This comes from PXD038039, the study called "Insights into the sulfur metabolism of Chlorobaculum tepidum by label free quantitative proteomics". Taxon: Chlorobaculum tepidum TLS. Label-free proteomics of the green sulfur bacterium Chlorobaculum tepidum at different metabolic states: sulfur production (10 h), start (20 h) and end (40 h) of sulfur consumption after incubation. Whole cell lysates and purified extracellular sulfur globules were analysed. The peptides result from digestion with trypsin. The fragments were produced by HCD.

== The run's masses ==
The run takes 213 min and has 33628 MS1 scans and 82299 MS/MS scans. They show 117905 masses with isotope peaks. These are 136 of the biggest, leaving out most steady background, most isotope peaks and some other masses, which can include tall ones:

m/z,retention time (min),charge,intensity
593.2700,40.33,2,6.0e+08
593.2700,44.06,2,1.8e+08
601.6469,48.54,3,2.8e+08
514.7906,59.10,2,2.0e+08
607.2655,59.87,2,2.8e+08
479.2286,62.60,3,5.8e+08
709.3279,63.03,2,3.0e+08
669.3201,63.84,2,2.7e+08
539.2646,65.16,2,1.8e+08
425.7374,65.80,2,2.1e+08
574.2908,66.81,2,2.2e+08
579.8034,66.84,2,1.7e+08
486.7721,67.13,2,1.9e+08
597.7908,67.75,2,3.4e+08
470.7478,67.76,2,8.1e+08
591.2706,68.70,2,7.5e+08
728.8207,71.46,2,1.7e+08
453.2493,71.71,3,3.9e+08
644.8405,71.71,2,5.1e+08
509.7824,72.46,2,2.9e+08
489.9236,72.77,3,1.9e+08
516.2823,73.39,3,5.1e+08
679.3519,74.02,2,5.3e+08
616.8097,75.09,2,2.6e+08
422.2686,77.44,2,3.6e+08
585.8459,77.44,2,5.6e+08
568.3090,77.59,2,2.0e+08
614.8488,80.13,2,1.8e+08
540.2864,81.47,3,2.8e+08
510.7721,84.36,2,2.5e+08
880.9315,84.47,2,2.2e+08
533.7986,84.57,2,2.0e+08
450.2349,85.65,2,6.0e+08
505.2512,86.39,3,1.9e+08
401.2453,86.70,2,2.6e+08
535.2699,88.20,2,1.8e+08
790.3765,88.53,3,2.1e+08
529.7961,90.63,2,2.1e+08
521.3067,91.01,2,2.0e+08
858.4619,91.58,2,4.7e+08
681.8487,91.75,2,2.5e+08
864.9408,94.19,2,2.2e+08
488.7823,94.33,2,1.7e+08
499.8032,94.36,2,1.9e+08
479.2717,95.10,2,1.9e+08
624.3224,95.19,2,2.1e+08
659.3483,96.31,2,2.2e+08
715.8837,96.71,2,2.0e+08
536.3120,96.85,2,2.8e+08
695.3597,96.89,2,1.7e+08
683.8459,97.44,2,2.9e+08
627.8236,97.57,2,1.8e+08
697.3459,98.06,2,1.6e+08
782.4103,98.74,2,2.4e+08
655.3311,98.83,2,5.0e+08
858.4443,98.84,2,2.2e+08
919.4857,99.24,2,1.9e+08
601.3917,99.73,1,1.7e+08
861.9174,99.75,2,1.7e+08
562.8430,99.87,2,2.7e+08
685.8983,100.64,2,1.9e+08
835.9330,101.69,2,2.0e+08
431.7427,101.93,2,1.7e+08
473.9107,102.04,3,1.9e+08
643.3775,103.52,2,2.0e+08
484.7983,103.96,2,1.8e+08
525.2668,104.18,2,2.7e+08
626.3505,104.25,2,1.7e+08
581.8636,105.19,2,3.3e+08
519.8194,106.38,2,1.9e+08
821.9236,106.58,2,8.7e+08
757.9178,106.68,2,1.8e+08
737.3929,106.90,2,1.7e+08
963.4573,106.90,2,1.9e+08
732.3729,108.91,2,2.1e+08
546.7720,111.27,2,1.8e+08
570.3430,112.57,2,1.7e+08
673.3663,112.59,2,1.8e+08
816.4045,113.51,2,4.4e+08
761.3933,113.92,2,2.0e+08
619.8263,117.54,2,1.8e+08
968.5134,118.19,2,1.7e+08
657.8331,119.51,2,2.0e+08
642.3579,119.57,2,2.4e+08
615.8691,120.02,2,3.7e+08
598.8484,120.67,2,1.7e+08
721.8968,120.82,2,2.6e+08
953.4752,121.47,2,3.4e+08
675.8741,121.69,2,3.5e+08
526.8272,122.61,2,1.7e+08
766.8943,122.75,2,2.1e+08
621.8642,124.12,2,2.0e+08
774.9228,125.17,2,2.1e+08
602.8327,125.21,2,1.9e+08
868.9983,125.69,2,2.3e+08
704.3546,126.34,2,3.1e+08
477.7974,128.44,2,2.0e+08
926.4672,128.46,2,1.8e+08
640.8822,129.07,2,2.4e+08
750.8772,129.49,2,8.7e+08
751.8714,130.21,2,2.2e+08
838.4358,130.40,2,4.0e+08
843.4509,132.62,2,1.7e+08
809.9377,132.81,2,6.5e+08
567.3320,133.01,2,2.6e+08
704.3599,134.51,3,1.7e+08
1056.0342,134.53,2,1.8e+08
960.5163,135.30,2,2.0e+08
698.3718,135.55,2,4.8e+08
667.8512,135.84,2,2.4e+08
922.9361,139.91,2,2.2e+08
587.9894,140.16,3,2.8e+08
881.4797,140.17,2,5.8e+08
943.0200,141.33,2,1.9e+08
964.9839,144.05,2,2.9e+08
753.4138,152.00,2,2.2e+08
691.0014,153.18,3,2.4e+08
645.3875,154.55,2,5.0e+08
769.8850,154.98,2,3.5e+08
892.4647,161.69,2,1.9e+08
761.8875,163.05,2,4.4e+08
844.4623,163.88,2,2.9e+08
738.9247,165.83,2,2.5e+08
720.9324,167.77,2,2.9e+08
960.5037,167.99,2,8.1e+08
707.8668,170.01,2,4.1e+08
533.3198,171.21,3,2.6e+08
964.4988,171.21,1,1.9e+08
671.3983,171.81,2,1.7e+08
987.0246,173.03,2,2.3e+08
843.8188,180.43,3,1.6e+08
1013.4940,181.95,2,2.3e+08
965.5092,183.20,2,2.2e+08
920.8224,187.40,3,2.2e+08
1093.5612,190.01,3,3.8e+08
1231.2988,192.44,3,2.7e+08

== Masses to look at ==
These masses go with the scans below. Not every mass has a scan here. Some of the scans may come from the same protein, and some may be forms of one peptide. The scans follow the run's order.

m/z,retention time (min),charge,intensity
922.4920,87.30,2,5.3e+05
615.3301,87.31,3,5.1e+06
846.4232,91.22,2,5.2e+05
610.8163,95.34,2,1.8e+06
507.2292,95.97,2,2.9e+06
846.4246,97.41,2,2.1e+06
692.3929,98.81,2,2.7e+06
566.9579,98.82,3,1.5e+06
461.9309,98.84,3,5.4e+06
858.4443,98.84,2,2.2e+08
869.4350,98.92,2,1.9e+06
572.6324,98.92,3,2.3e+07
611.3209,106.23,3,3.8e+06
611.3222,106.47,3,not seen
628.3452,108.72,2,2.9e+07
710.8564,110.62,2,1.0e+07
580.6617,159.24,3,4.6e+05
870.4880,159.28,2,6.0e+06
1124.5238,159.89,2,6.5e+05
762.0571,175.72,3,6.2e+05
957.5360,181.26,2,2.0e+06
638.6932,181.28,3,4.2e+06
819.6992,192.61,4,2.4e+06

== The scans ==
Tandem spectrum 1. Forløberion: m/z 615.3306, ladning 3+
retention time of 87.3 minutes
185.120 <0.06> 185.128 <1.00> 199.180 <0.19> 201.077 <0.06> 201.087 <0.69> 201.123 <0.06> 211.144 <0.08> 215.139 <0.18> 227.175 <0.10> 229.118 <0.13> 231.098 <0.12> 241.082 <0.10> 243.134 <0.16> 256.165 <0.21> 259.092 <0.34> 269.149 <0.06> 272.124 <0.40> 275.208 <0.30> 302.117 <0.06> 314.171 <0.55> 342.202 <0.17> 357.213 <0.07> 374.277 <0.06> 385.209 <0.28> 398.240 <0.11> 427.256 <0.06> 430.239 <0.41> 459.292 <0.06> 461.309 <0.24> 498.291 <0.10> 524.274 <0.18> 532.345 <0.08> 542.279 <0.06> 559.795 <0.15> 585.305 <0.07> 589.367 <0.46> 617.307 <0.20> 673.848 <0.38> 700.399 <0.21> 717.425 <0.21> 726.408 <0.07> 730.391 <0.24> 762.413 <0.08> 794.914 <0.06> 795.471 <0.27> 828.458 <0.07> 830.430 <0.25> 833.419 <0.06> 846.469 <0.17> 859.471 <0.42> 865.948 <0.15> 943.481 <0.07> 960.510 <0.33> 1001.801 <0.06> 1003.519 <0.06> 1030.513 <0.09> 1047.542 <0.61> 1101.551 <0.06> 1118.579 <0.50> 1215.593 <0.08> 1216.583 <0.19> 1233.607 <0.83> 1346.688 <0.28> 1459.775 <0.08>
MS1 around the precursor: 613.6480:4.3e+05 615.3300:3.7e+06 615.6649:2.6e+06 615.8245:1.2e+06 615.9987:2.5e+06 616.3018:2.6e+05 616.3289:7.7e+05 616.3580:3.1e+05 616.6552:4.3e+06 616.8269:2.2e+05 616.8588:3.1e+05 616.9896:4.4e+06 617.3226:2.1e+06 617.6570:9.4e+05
Fragment annotation: 275.208 is y2 +KK, 374.277 is y3 +V, 461.309 is y4 +S, 532.345 is y5 +A, 589.367 is y6 +G, 717.425 is y7 +Q, 846.469 is y8 +E, 960.510 is y9 +N, 1047.542 is y10 +S, 524.274 is y10++, 1118.579 is y11 +A, 559.795 is y11++, 1233.607 is y12 +D, 617.307 is y12++, 1346.688 is y13 +L, 673.848 is y13++, 1459.775 is y14 +L, 730.391 is y14++, 794.914 is y15++ +E, 830.430 is y16++ +A, 865.948 is y17++ +A, 185.128 is b2 +LA, 256.165 is b3 +A, 385.209 is b4 +E, 498.291 is b5 +L, 726.408 is b7 +LD, 700.399 is y7-NH3, 828.458 is y8-H2O, 943.481 is y9-NH3, 1030.513 is y10-NH3, 1101.551 is y11-NH3, 1215.593 is y12-H2O, 1216.583 is y12-NH3, 357.213 is a4, 199.180 is internal LL-CO, 201.087 is internal AE, 201.123 is internal LD-CO, 215.139 is internal EL-CO, 227.175 is internal LL, 229.118 is internal LD, 243.134 is internal EL, 272.124 is internal AAE, 314.171 is internal AEL, 342.202 is internal LLD, 427.256 is internal AELL
ID: LAAELLDASNEQGASVKK (confidence 0.99)
Protein: Small ribosomal subunit protein uS7 (rpsG, P59060)

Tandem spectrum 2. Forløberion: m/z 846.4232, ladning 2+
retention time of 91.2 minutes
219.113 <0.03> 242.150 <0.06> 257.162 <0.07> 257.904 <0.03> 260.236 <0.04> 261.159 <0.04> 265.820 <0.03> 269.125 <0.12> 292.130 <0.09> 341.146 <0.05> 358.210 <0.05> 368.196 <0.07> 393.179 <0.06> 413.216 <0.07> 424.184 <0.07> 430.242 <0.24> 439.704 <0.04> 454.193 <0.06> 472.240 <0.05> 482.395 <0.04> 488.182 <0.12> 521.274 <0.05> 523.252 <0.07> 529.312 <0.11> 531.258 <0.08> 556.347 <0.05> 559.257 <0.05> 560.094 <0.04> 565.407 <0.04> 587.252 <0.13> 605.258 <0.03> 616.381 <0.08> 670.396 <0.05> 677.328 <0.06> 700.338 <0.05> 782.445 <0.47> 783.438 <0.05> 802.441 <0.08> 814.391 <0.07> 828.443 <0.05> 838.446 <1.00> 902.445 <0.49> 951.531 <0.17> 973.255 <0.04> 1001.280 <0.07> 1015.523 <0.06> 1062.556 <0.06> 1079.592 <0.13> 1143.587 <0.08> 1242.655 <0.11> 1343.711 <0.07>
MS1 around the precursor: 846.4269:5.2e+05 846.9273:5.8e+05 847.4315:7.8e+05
Fragment annotation: 430.242 is y4, 529.312 is y5 +V, 902.445 is y8 +PM[Oxidation]E, 1015.523 is y9 +I, 1143.587 is y10 +Q, 677.328 is b7, 413.216 is y4-NH3, 838.446 is y8-CH4SO, 951.531 is y9-CH4SO, 1079.592 is y10-CH4SO, 1242.655 is y11-CH4SO, 368.196 is b5-H2O, 531.258 is b6-H2O, 393.179 is internal TYQ
ID: VGGATYQIPM[Oxidation]EVPASR (confidence 0.90)
Protein: Small ribosomal subunit protein uS7 (rpsG, P59060)

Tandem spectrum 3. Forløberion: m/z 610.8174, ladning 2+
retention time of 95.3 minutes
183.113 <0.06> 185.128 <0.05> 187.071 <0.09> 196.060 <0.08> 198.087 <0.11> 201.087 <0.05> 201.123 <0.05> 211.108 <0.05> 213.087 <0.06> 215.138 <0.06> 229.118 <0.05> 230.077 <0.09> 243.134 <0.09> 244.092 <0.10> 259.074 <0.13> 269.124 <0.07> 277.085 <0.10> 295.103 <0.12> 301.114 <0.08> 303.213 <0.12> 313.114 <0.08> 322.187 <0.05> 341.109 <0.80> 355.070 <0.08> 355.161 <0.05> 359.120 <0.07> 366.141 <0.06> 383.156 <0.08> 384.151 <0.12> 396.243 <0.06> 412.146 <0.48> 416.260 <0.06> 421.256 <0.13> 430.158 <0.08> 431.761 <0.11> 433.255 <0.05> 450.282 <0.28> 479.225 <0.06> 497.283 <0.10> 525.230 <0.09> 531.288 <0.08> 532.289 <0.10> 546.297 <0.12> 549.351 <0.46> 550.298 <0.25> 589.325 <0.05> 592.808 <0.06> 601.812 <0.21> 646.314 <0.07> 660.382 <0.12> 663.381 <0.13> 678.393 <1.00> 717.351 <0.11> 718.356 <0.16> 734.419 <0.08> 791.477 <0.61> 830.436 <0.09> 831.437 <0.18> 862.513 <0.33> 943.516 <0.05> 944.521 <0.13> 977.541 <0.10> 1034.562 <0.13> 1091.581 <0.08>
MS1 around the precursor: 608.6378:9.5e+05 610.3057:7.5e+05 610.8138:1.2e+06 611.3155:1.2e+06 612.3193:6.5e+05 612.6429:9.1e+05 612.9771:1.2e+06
Fragment annotation: 303.213 is y2 +RK, 450.282 is y3 +F, 549.351 is y4 +V, 678.393 is y5 +E, 791.477 is y6 +L, 396.243 is y6++, 862.513 is y7 +A, 431.761 is y7++, 977.541 is y8 +D, 1034.562 is y9 +G, 1091.581 is y10 +G, 546.297 is y10++, 187.071 is b2 +EG, 244.092 is b3 +G, 359.120 is b4 +D, 430.158 is b5 +A, 433.255 is y3-NH3, 660.382 is y5-H2O, 341.109 is b4-H2O, 412.146 is b5-H2O, 525.230 is b6-H2O, 601.812 is prec-H2O++, 185.128 is internal AL, 201.123 is internal EV-CO, 211.108 is internal EV-H2O, 215.138 is internal LE-CO, 229.118 is internal EV, 230.077 is internal GGD, 243.134 is internal LE, 301.114 is internal GGDA, 532.289 is internal EVFR
ID: EGGDALEVFRK (confidence 0.99)
Protein: Small ribosomal subunit protein uS7 (rpsG, P59060)

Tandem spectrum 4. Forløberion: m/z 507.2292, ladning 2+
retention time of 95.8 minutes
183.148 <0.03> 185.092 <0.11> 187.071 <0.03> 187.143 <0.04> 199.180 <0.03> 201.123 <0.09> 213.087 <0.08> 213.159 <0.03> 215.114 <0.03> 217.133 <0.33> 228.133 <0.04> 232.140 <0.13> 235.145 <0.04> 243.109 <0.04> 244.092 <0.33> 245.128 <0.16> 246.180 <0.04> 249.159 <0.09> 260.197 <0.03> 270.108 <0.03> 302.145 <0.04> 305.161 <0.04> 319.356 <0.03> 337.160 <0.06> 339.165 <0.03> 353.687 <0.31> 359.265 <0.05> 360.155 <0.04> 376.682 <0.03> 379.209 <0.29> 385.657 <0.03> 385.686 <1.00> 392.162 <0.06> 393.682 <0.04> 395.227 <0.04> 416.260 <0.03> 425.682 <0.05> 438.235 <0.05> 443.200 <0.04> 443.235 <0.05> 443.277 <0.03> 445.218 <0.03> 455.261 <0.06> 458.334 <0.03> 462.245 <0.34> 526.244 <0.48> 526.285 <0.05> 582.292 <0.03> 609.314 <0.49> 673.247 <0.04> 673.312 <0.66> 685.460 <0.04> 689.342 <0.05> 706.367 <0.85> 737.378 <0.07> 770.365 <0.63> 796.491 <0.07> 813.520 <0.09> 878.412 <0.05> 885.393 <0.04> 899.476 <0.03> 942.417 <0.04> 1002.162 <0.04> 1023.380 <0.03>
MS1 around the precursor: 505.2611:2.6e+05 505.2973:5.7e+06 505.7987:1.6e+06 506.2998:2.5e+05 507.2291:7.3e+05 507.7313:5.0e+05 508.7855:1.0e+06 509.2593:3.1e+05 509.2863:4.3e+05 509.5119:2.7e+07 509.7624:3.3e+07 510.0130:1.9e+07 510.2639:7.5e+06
Fragment annotation: 232.140 is y2 +GR, 379.209 is y3 +F, 526.244 is y4 +M[Oxidation], 673.312 is y5 +F, 337.160 is y5++, 770.365 is y6 +P, 385.686 is y6++, 885.393 is y7 +D, 443.200 is y7++, 942.417 is y8 +G, 244.092 is b3 +AGD, 215.114 is y2-NH3, 462.245 is y4-CH4SO, 609.314 is y5-CH4SO, 305.161 is y5-CH4SO++, 706.367 is y6-CH4SO, 353.687 is y6-CH4SO++, 878.412 is y8-CH4SO, 185.092 is internal DP-CO, 213.087 is internal DP, 217.133 is internal PF-CO, 245.128 is internal PF, 270.108 is internal GDP, 360.155 is internal DPF, 392.162 is internal PFM[Oxidation]
ID: AGDPFM[Oxidation]FGR (confidence 0.99)
Protein: uroporphyrinogen-III C-methyltransferase (cobA, Q8KFD7)

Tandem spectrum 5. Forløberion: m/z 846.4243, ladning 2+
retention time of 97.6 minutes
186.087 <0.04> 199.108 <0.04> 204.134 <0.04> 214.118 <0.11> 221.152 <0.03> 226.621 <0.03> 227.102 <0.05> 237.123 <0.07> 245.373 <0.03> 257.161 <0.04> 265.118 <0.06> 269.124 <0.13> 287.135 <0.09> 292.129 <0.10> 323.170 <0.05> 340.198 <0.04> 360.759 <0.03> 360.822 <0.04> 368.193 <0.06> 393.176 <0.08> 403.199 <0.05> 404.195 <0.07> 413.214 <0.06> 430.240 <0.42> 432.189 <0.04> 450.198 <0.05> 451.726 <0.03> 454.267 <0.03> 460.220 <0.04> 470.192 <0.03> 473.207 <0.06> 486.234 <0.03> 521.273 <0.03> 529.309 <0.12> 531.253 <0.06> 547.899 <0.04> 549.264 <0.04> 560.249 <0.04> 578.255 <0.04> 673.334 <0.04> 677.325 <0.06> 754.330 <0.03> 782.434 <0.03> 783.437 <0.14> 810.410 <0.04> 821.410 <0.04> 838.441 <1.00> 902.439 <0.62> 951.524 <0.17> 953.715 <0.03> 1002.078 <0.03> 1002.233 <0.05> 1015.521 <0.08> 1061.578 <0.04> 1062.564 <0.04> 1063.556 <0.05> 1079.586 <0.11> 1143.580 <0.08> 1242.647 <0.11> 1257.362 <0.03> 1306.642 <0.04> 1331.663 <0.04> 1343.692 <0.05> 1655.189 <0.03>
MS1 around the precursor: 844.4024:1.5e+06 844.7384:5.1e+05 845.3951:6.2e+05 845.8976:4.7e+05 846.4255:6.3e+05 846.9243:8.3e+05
The same precursor as scan 2, but 6 min later. The peaks in common include that scan's b7, y4, y5, y8, y9 and y10.
Fragment annotation: 430.240 is y4, 529.309 is y5 +V, 902.439 is y8 +PM[Oxidation]E, 451.726 is y8++, 1015.521 is y9 +I, 1143.580 is y10 +Q, 1306.642 is y11 +Y, 214.118 is b3 +VGG, 549.264 is b6 +ATY, 677.325 is b7 +Q, 413.214 is y4-NH3, 838.441 is y8-CH4SO, 951.524 is y9-CH4SO, 1079.586 is y10-CH4SO, 1242.647 is y11-CH4SO, 1343.692 is y12-CH4SO, 368.193 is b5-H2O, 531.253 is b6-H2O, 521.273 is a6, 186.087 is internal GGA, 287.135 is internal GGAT, 393.176 is internal TYQ, 473.207 is internal PM[Oxidation]EV, 486.234 is internal QIPM[Oxidation]
ID: VGGATYQIPM[Oxidation]EVPASR (confidence 0.90)
Protein: Small ribosomal subunit protein uS7 (rpsG, P59060)

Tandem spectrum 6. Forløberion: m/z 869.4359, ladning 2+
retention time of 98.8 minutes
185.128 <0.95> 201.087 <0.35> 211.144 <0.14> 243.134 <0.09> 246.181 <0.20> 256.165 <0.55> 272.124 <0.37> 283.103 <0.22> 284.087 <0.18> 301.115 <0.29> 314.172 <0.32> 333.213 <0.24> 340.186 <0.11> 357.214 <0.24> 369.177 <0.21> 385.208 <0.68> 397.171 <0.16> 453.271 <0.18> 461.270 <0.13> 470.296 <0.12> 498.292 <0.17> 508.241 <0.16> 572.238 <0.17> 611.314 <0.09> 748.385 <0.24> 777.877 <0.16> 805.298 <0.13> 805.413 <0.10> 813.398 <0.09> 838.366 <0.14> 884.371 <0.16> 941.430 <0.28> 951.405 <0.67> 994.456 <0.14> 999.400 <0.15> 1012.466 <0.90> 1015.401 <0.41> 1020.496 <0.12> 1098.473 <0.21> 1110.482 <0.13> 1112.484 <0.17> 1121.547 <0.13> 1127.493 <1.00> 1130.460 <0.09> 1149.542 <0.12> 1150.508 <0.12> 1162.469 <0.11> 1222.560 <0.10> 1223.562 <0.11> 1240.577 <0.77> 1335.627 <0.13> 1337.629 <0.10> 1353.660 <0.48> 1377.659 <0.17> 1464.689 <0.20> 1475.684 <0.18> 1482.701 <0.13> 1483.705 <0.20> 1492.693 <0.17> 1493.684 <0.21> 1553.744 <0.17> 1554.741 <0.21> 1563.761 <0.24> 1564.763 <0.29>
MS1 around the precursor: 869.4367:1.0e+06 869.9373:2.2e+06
Relative to scan 1, this peptide measures about 106.11 Da lighter. Shared peaks include scan 1's b2, b3, b4 and b5. Shifted by that mass: that scan's y10 to 941.430 (y9 here), y11 to 1012.466 (y10 here), y12 to 1127.493 (y11 here), y13 to 1240.577 (y12 here), y14 to 1353.660 (y13 here).
Fragment annotation: 246.181 is y2 +VK, 333.213 is y3 +S, 461.270 is y5 +GA, 941.430 is y9, 1012.466 is y10 +A, 1127.493 is y11 +D, 1240.577 is y12 +L, 1353.660 is y13 +L, 1482.701 is y14 +E, 1553.744 is y15 +A, 185.128 is b2 +LA, 256.165 is b3 +A, 385.208 is b4 +E, 498.292 is b5 +L, 1149.542 is b11, 1492.693 is b15, 994.456 is y10-H2O, 1222.560 is y12-H2O, 1223.562 is y12-NH3, 1464.689 is y14-H2O, 357.214 is a4, 470.296 is a5, 1121.547 is a11, 201.087 is internal AE, 243.134 is internal EL, 272.124 is internal AAE, 314.172 is internal AEL, 1483.705 is y14 isotope, 1493.684 is b15 isotope, 1554.741 is y15 isotope
ID: LAAELLDASNEQGASVK with a sodium ion in place of a proton (+21.982 Da); the site is not settled (confidence 0.90)
Protein: Small ribosomal subunit protein uS7 (rpsG, P59060)

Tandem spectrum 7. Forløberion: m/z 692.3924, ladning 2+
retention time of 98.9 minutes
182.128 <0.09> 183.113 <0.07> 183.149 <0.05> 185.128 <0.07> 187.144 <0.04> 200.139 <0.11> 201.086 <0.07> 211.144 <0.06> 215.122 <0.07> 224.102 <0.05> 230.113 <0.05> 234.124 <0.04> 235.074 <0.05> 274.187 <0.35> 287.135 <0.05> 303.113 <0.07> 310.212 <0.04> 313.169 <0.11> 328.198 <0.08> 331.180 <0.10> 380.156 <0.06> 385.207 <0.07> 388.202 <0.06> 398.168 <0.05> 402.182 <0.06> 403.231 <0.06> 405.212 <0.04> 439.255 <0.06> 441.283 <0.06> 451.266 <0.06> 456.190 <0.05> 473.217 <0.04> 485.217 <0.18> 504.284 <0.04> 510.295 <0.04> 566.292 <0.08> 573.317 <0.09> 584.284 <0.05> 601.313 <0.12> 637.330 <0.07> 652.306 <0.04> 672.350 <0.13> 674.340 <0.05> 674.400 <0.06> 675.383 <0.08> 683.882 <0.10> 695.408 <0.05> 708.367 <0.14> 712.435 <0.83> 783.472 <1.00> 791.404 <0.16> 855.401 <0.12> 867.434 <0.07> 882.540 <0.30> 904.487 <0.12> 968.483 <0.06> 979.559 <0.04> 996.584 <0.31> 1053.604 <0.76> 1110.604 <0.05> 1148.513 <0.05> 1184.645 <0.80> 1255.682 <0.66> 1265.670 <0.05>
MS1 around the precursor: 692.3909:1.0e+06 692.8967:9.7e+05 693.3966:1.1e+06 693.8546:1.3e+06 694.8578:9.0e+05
Fragment annotation: 274.187 is y2 +VR, 403.231 is y3 +E, 712.435 is y6 +PLV, 783.472 is y7 +A, 882.540 is y8 +V, 996.584 is y9 +N, 1053.604 is y10 +G, 1184.645 is y11 +M, 1255.682 is y12 +A, 200.139 is b2 +KA, 331.180 is b3 +M, 388.202 is b4 +G, 601.313 is b6 +NV, 672.350 is b7 +A, 385.207 is b8++ +P, 1110.604 is b11 +LVE, 695.408 is y6-NH3, 979.559 is y9-NH3, 182.128 is b2-H2O, 183.113 is b2-NH3, 313.169 is b3-H2O, 485.217 is b5-NH3, 584.284 is b6-NH3, 573.317 is a6, 683.882 is prec-NH3++, 183.149 is internal PL-CO, 211.144 is internal PL, 303.113 is internal MGN, 310.212 is internal PLV, 402.182 is internal MGNV, 439.255 is internal PLVE
ID: KAMGNVAPLVEVR (confidence 0.99)
Protein: Small ribosomal subunit protein uS7 (rpsG, P59060)

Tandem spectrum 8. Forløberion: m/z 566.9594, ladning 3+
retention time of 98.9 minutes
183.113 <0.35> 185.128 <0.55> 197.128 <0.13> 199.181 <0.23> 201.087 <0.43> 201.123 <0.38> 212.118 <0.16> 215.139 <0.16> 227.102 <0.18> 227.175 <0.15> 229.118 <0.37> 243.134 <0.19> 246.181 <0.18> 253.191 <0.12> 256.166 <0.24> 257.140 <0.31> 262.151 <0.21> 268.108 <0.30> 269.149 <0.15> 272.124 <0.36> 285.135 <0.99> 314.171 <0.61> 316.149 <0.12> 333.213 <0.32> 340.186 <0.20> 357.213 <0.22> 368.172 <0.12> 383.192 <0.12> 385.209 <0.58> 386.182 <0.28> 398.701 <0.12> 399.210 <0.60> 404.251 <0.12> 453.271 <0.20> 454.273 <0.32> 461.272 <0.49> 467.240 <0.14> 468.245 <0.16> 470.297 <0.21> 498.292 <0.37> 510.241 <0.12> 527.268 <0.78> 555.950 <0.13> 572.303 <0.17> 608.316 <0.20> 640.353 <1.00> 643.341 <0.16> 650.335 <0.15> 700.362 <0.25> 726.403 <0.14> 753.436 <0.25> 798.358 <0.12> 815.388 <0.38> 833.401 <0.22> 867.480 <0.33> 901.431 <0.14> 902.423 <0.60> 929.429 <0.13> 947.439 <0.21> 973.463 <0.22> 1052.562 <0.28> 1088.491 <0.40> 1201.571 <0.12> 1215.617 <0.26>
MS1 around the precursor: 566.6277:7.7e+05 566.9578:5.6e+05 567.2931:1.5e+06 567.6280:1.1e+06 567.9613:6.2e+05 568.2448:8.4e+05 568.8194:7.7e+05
Fragment annotation: 246.181 is y2 +VK, 333.213 is y3 +S, 404.251 is y4 +A, 461.272 is y5 +G, 815.388 is y8 +N[Ammonia-loss]EQ, 902.423 is y9 +S, 973.463 is y10 +A, 1088.491 is y11 +D, 1201.571 is y12 +L, 185.128 is b2 +LA, 256.166 is b3 +A, 385.209 is b4 +E, 498.292 is b5 +L, 726.403 is b7 +LD, 572.303 is y6-NH3, 700.362 is y7-H2O, 798.358 is y8-NH3, 357.213 is a4, 470.297 is a5, 272.124 is internal AAE, 314.171 is internal AEL
ID: LAAELLDASN[Ammonia-loss]EQGASVK (confidence 0.35)
Protein: Small ribosomal subunit protein uS7 (rpsG, P59060), if the peptide is right

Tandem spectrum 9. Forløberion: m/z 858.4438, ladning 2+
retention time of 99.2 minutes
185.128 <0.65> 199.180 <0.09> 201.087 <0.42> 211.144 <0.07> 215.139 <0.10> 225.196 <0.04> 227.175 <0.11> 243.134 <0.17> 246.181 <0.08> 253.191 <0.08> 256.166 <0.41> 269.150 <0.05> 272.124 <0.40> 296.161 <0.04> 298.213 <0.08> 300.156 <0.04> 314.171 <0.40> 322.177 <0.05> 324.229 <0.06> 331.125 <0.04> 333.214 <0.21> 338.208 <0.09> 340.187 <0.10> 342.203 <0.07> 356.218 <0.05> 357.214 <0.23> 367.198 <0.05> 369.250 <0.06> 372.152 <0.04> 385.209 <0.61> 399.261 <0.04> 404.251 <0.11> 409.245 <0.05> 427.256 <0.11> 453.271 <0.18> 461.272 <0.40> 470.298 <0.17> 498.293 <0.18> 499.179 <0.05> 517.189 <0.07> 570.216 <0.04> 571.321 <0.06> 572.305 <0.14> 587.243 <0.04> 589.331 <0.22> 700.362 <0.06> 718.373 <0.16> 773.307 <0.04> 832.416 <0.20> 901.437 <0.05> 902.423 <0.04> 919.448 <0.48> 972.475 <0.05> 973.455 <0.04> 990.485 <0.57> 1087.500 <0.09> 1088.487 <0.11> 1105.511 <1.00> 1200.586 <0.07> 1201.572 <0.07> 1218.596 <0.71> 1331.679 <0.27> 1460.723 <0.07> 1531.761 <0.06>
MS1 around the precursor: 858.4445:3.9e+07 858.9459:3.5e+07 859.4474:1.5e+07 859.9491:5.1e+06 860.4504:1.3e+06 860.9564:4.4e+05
Compared with scan 6, this peptide measures about 21.98 Da lighter. Shared peaks include that scan's b2, b3, b4, b5, y2, y3 and y5. Shifted by that mass: that scan's y9 to 919.448, y10 to 990.485, y11 to 1105.511, y12 to 1218.596, y13 to 1331.679.
Fragment annotation: 246.181 is y2 +VK, 333.214 is y3 +S, 404.251 is y4 +A, 461.272 is y5 +G, 589.331 is y6 +Q, 718.373 is y7 +E, 832.416 is y8 +N, 919.448 is y9 +S, 990.485 is y10 +A, 1105.511 is y11 +D, 1218.596 is y12 +L, 1331.679 is y13 +L, 1460.723 is y14 +E, 1531.761 is y15 +A, 185.128 is b2 +LA, 256.166 is b3 +A, 385.209 is b4 +E, 498.293 is b5 +L, 571.321 is y6-H2O, 572.305 is y6-NH3, 700.362 is y7-H2O, 901.437 is y9-H2O, 902.423 is y9-NH3, 972.475 is y10-H2O, 973.455 is y10-NH3, 1087.500 is y11-H2O, 1088.487 is y11-NH3, 1200.586 is y12-H2O, 1201.572 is y12-NH3, 367.198 is b4-H2O, 357.214 is a4, 470.298 is a5, 199.180 is internal LL-CO, 201.087 is internal AE, 215.139 is internal EL-CO, 227.175 is internal LL, 243.134 is internal EL, 272.124 is internal AAE, 296.161 is internal AEL-H2O, 300.156 is internal LDA, 314.171 is internal AEL, 331.125 is internal SNE, 338.208 is internal ELL-H2O, 342.203 is internal LLD, 356.218 is internal ELL, 372.152 is internal NEQ, 427.256 is internal AELL
ID: LAAELLDASNEQGASVK (confidence 0.99)
Protein: Small ribosomal subunit protein uS7 (rpsG, P59060)

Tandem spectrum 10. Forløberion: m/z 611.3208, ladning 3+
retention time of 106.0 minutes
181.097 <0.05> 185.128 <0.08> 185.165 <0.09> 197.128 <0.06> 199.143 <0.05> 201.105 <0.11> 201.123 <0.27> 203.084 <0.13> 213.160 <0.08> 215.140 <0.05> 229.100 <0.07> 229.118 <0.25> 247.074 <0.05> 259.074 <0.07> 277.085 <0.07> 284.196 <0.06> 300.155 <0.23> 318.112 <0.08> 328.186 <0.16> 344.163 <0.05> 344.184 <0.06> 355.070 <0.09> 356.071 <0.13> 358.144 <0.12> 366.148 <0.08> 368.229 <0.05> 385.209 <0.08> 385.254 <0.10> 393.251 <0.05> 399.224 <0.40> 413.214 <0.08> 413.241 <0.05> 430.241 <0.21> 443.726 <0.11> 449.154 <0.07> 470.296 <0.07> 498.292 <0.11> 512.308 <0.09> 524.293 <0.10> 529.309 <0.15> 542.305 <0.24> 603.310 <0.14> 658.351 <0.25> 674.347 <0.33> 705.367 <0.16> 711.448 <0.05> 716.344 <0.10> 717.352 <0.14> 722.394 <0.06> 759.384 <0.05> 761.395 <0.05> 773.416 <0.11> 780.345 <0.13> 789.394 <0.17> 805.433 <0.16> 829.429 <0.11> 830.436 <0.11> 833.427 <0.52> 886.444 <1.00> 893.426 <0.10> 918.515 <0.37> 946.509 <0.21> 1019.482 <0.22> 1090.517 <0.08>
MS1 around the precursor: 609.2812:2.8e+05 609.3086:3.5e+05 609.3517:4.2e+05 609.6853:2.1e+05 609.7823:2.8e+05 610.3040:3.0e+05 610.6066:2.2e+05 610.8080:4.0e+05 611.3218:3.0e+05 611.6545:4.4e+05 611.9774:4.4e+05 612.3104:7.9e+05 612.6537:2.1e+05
Fragment annotation: 430.241 is y4, 529.309 is y5 +V, 658.351 is y6 +E, 789.394 is y7 +M, 886.444 is y8 +P, 443.726 is y8++, 542.305 is b6, 705.367 is b7 +Y, 833.427 is b8 +Q, 946.509 is b9 +I, 829.429 is b16++, 413.214 is y4-NH3, 524.293 is b6-H2O, 344.184 is b7-H2O++, 805.433 is a8, 918.515 is a9, 358.144 is internal PME
ID: RVGGATYQIPMEVPASR (confidence 0.99)
Protein: Small ribosomal subunit protein uS7 (rpsG, P59060)

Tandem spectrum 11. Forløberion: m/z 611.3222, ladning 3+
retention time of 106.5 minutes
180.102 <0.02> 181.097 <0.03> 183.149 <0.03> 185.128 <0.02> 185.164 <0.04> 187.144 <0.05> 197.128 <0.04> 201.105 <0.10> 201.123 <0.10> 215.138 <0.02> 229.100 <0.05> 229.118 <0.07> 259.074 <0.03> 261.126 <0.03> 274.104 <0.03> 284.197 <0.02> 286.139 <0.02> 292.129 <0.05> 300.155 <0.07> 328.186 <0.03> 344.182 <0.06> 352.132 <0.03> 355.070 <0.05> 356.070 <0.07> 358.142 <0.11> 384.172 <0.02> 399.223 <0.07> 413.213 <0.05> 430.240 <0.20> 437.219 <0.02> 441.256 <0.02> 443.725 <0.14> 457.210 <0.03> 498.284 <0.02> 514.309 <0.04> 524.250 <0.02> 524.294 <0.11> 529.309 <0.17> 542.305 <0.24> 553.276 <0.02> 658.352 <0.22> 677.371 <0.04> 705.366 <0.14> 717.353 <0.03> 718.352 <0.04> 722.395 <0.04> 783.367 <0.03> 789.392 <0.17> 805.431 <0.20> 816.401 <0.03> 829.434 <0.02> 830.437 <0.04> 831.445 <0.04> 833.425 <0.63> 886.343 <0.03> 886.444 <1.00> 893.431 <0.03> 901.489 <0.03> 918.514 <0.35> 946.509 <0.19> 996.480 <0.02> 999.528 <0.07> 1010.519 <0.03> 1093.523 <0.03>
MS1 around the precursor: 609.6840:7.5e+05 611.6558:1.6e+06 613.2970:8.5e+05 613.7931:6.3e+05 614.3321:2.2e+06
Same precursor as scan 10. The peaks in common include scan 10's b8, b9, y4, y5, y6, y7, y8 and y8++.
Fragment annotation: 430.240 is y4, 529.309 is y5 +V, 658.352 is y6 +E, 789.392 is y7 +M, 886.444 is y8 +P, 443.725 is y8++, 999.528 is y9 +I, 441.256 is b5, 542.305 is b6 +T, 705.366 is b7 +Y, 833.425 is b8 +Q, 946.509 is b9 +I, 413.213 is y4-NH3, 524.294 is b6-H2O, 344.182 is b7-H2O++, 816.401 is b8-NH3, 514.309 is a6, 677.371 is a7, 805.431 is a8, 918.514 is a9, 197.128 is internal VP, 201.105 is internal PM-CO, 201.123 is internal EV-CO, 229.100 is internal PM, 229.118 is internal EV, 292.129 is internal YQ, 358.142 is internal PME, 457.210 is internal PMEV
ID: RVGGATYQIPMEVPASR (confidence 0.99)
Protein: Small ribosomal subunit protein uS7 (rpsG, P59060)

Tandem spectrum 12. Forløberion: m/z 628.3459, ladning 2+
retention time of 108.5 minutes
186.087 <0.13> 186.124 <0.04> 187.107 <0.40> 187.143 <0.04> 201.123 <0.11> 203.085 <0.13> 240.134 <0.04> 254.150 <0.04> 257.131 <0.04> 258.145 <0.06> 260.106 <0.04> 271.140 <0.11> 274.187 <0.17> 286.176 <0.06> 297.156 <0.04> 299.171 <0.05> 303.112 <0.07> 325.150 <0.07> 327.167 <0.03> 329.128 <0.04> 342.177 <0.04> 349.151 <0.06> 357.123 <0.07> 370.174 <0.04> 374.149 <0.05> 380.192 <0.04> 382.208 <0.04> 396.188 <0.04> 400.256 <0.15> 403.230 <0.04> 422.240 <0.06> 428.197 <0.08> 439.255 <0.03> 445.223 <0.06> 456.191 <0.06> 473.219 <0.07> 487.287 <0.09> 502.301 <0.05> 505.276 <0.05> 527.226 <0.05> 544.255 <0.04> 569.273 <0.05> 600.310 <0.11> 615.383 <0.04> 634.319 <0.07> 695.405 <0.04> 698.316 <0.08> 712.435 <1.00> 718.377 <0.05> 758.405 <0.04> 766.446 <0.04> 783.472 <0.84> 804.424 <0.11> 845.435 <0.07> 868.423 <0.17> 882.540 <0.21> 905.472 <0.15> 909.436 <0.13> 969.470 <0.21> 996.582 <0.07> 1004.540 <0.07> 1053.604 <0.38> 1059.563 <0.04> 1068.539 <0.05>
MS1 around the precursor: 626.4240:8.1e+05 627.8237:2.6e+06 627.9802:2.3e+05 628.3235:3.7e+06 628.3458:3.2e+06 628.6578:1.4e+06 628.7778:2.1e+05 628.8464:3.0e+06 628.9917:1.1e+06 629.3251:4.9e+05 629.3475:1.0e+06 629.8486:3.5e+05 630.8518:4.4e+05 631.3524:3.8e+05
Against scan 7, the neutral mass is about 128.09 Da lighter. Recurring here: that scan's y2, y3, y6, y7, y8, y9 and y10. Shifted by that mass: scan 7's b3 to 203.085 (b2 here), b4 to 260.106 (b3 here), b6 to 473.219 (b5 here), b7 to 544.255 (b6 here).
Fragment annotation: 274.187 is y2 +VR, 403.230 is y3 +E, 502.301 is y4 +V, 615.383 is y5 +L, 712.435 is y6 +P, 783.472 is y7 +A, 882.540 is y8 +V, 996.582 is y9 +N, 1053.604 is y10 +G, 203.085 is b2 +AM, 260.106 is b3 +G, 374.149 is b4 +N, 473.219 is b5 +V, 544.255 is b6 +A, 695.405 is y6-NH3, 766.446 is y7-NH3, 357.123 is b4-NH3, 456.191 is b5-NH3, 527.226 is b6-NH3, 445.223 is a5, 271.140 is internal GNV, 303.112 is internal MGN, 342.177 is internal GNVA, 382.208 is internal NVAP, 439.255 is internal PLVE
ID: AMGNVAPLVEVR (confidence 0.99)
Protein: Small ribosomal subunit protein uS7 (rpsG, P59060)
Likely interfering peptide: SVVTGIEM[Oxidation]FQK (2+), giving 187.107 is b2, 286.176 is b3, 422.240 is y3, 569.273 is y4, 698.316 is y5, 868.423 is y7, 969.470 is y8, 1068.539 is y9

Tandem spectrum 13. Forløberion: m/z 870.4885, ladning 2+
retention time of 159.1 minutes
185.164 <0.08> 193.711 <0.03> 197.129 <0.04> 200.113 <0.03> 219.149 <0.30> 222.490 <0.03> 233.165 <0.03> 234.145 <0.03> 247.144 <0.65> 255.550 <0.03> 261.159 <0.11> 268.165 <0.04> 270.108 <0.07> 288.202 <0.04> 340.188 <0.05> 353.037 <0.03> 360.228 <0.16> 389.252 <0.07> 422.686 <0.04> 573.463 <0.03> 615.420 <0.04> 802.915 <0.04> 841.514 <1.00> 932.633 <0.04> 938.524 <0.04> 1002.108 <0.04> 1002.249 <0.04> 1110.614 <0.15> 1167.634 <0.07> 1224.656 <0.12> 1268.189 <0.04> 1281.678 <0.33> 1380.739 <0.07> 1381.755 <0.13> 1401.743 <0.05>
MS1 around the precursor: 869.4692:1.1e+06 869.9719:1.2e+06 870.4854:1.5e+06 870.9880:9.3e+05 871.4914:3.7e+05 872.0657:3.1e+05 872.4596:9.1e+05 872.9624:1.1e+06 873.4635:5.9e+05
Fragment annotation: 288.202 is y2 +IR, 389.252 is y3 +T, 615.420 is y5 +LL, 841.514 is y7 +PE, 1110.614 is y10 +PGD, 1167.634 is y11 +G, 1224.656 is y12 +G, 1281.678 is y13 +G, 1380.739 is y14 +V, 247.144 is b2 +VF, 360.228 is b3 +L, 938.524 is y8-H2O, 219.149 is a2, 233.165 is internal FL-CO, 261.159 is internal FL, 270.108 is internal PGD, 340.188 is internal PEL
ID: VFLVGGGPGDPELLTIR (confidence 0.99)
Protein: uroporphyrinogen-III C-methyltransferase (cobA, Q8KFD7)

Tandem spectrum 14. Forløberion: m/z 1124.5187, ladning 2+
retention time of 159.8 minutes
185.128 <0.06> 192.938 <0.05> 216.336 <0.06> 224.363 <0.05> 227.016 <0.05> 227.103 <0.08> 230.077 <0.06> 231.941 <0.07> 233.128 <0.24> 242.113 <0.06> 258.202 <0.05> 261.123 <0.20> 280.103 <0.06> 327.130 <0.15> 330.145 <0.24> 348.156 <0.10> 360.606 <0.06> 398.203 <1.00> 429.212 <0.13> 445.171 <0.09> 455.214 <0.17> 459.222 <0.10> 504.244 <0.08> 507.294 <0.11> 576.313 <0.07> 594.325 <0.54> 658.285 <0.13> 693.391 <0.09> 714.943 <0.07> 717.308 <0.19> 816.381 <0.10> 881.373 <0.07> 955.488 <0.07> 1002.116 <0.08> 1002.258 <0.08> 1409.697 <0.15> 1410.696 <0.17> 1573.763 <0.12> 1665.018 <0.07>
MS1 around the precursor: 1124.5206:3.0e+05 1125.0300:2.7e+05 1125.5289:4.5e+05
Fragment annotation: -
ID: unassigned

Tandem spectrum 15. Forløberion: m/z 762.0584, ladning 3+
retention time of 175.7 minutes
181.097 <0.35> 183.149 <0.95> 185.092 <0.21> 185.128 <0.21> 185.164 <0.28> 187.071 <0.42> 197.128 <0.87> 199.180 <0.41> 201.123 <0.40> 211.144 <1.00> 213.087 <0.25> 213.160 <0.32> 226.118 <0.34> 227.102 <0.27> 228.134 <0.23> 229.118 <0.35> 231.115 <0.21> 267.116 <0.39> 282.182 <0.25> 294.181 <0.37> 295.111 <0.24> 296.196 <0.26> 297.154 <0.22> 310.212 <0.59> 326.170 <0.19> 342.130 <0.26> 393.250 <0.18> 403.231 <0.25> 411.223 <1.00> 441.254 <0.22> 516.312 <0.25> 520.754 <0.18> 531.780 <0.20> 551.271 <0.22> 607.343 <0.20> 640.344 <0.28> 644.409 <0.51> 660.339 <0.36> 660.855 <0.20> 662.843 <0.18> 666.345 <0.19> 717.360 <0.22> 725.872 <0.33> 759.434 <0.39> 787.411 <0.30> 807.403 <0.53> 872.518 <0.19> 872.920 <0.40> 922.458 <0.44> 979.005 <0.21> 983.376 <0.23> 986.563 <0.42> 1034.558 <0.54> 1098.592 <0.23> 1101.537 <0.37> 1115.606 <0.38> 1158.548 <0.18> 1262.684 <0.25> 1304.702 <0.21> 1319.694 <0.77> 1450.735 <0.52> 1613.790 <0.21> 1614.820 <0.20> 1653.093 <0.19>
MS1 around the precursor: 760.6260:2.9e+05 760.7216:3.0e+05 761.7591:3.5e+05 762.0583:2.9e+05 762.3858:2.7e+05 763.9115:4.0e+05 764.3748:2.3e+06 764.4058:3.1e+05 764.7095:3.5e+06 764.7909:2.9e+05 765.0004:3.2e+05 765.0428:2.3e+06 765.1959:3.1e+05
Fragment annotation: 403.231 is y3 +VER, 516.312 is y4 +I, 644.409 is y5 +K, 759.434 is y6 +D, 872.518 is y7 +L, 986.563 is y8 +N, 1115.606 is y9 +E, 1262.684 is y10 +F, 1319.694 is y11 +G, 1450.735 is y12 +M, 725.872 is y12++, 1613.790 is y13 +Y, 807.403 is y13++, 872.920 is y14++ +M, 922.458 is y15++ +V, 979.005 is y16++ +L, 717.360 is y12-NH3++, 310.212 is internal PLV, 441.254 is internal PLVM
ID: AGTPLVMYMGFENLDKIVER with an M+1 precursor (confidence 0.99)
Protein: uroporphyrinogen-III C-methyltransferase (cobA, Q8KFD7)

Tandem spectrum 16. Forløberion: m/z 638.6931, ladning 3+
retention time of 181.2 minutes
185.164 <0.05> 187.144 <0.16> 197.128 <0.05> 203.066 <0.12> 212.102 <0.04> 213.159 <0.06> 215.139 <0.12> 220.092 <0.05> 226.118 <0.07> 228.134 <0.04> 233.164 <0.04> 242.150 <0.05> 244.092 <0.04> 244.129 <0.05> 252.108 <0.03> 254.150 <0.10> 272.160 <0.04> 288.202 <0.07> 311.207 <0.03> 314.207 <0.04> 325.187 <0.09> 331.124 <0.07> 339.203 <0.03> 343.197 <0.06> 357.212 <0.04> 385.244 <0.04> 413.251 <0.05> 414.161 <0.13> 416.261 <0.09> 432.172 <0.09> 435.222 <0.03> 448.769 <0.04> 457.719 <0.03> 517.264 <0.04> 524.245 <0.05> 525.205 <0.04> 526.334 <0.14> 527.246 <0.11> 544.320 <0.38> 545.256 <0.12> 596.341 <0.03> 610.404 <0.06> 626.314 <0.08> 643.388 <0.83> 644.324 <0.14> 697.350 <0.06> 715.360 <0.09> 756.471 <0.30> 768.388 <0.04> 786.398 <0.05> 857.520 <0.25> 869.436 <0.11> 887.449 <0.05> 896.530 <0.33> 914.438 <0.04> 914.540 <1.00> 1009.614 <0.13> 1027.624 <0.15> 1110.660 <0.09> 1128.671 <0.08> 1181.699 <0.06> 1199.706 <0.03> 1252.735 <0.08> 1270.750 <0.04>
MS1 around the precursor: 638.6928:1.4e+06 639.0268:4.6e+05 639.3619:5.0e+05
Fragment annotation: 288.202 is y2 +IR, 416.261 is y3 +Q, 544.320 is y4 +Q, 643.388 is y5 +V, 756.471 is y6 +I, 857.520 is y7 +T, 914.540 is y8 +G, 1027.624 is y9 +I, 1128.671 is y10 +T, 1199.706 is y11 +A, 1270.750 is y12 +A, 203.066 is b2 +SD, 331.124 is b3 +Q, 432.172 is b4 +T, 545.256 is b5 +L, 644.324 is b6 +V, 715.360 is b7 +A, 786.398 is b8 +A, 887.449 is b9 +T, 896.530 is y8-H2O, 448.769 is y8-H2O++, 1009.614 is y9-H2O, 1110.660 is y10-H2O, 1181.699 is y11-H2O, 1252.735 is y12-H2O, 414.161 is b4-H2O, 527.246 is b5-H2O, 626.314 is b6-H2O, 697.350 is b7-H2O, 768.388 is b8-H2O, 869.436 is b9-H2O, 517.264 is a5, 185.164 is internal LV-CO, 187.144 is internal TL-CO, 197.128 is internal TL-H2O, 213.159 is internal LV, 215.139 is internal TL, 226.118 is internal AAT-H2O, 228.134 is internal VQ, 242.150 is internal QI, 244.092 is internal DQ, 244.129 is internal AAT, 254.150 is internal TIG-H2O, 272.160 is internal TIG, 314.207 is internal TLV, 325.187 is internal QTL-H2O, 343.197 is internal QTL, 357.212 is internal AATI, 385.244 is internal TLVA
ID: SDQTLVAATIGTIVQQIR (confidence 0.99)
Protein: uroporphyrinogen-III C-methyltransferase (cobA, Q8KFD7)

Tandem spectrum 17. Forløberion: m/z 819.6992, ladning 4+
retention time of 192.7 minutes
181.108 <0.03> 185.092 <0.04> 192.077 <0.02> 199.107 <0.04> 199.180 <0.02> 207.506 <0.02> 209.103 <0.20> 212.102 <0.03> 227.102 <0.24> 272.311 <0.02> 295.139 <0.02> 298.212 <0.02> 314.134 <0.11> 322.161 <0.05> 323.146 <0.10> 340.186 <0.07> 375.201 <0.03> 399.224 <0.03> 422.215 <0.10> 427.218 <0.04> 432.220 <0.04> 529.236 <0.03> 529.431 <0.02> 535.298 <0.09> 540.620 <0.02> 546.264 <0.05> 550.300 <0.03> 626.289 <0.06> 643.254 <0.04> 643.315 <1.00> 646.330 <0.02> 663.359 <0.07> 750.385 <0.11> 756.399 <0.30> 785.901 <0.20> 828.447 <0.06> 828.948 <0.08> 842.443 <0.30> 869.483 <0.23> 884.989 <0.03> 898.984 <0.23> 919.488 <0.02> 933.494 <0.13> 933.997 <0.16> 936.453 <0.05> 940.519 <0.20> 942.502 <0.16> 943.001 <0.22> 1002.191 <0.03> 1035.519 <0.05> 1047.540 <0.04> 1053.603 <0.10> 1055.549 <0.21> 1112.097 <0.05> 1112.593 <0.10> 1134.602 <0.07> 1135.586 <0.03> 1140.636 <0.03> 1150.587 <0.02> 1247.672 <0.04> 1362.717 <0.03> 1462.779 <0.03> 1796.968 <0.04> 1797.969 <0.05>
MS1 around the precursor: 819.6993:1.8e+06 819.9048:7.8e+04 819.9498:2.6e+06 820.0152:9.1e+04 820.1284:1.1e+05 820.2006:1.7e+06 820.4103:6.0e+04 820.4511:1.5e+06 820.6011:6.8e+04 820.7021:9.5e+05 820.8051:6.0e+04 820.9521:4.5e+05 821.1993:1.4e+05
Fragment annotation: 375.201 is y3 +AER, 432.220 is y4 +G, 546.264 is y5 +N, 643.315 is y6 +P, 322.161 is y6++, 756.399 is y7 +L, 869.483 is y8 +L, 940.519 is y9 +A, 1053.603 is y10 +L, 209.103 is b2 +AH, 323.146 is b3 +N, 422.215 is b4 +V, 535.298 is b5 +L, 663.359 is b6 +Q, 750.385 is b7 +S, 936.453 is b9 +AD, 1035.519 is b10 +V, 1247.672 is b12 +VL, 785.901 is b15++ +HDA, 842.443 is b16++ +L, 1796.968 is b17 +I, 898.984 is b17++, 942.502 is b18++ +S, 1055.549 is b20++ +PE, 1112.097 is b21++ +I, 529.236 is y5-NH3, 626.289 is y6-NH3, 1462.779 is y14-NH3, 646.330 is b6-NH3, 933.494 is b18-H2O++, 933.997 is b18-NH3++, 181.108 is a2, 185.092 is internal SP, 199.107 is internal PE-CO, 212.102 is internal PN, 227.102 is internal PE, 298.212 is internal ALI, 314.134 is internal SPE, 340.186 is internal PEI, 427.218 is internal ISPE, 943.001 is b18++ isotope, 1112.593 is b21++ isotope, 1797.969 is b17 isotope
ID: AHNVLQSADVVLHDALISPEILALLPNGAER (confidence 0.99)
Protein: uroporphyrinogen-III C-methyltransferase (cobA, Q8KFD7)

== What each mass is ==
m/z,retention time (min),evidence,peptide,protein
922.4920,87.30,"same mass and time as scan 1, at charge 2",LAAELLDASNEQGASVKK,rpsG
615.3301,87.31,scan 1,LAAELLDASNEQGASVKK,rpsG
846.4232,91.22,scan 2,VGGATYQIPM[Oxidation]EVPASR,rpsG
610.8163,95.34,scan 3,EGGDALEVFRK,rpsG
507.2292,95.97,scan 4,AGDPFM[Oxidation]FGR,cobA
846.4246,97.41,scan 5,VGGATYQIPM[Oxidation]EVPASR,rpsG
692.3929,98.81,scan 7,KAMGNVAPLVEVR,rpsG
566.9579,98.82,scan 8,LAAELLDASN[Ammonia-loss]EQGASVK (only a guess),"rpsG, if the peptide is right"
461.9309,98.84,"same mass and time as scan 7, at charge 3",KAMGNVAPLVEVR,rpsG
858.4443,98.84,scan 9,LAAELLDASNEQGASVK,rpsG
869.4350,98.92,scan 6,LAAELLDASNEQGASVK with a sodium ion in place of a proton (+21.982 Da) (unlocalised),rpsG
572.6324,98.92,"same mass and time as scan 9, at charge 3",LAAELLDASNEQGASVK,rpsG
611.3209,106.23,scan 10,RVGGATYQIPMEVPASR,rpsG
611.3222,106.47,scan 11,RVGGATYQIPMEVPASR,rpsG
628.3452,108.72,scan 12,AMGNVAPLVEVR,rpsG
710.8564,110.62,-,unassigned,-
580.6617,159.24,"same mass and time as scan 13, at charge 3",VFLVGGGPGDPELLTIR,cobA
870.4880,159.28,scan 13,VFLVGGGPGDPELLTIR,cobA
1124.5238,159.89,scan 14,unassigned,-
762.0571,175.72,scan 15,AGTPLVMYMGFENLDKIVER with an M+1 precursor,cobA
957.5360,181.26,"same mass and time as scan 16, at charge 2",SDQTLVAATIGTIVQQIR,cobA
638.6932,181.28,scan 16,SDQTLVAATIGTIVQQIR,cobA
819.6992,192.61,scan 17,AHNVLQSADVVLHDALISPEILALLPNGAER,cobA

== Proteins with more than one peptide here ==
- Scans 1, 2, 3, 5, 6, 7, 9, 10, 11 and 12: 7 peptides of Small ribosomal subunit protein uS7 (rpsG, P59060). These scans cover residues 54-76, 79-95 and 120-137 of its 156 residues. Scan 8 may belong here too.
- Scans 4, 13, 15, 16 and 17: 5 peptides of uroporphyrinogen-III C-methyltransferase (cobA, Q8KFD7). These scans cover residues 8-55, 94-102, 170-189 and 210-227 of its 267 residues.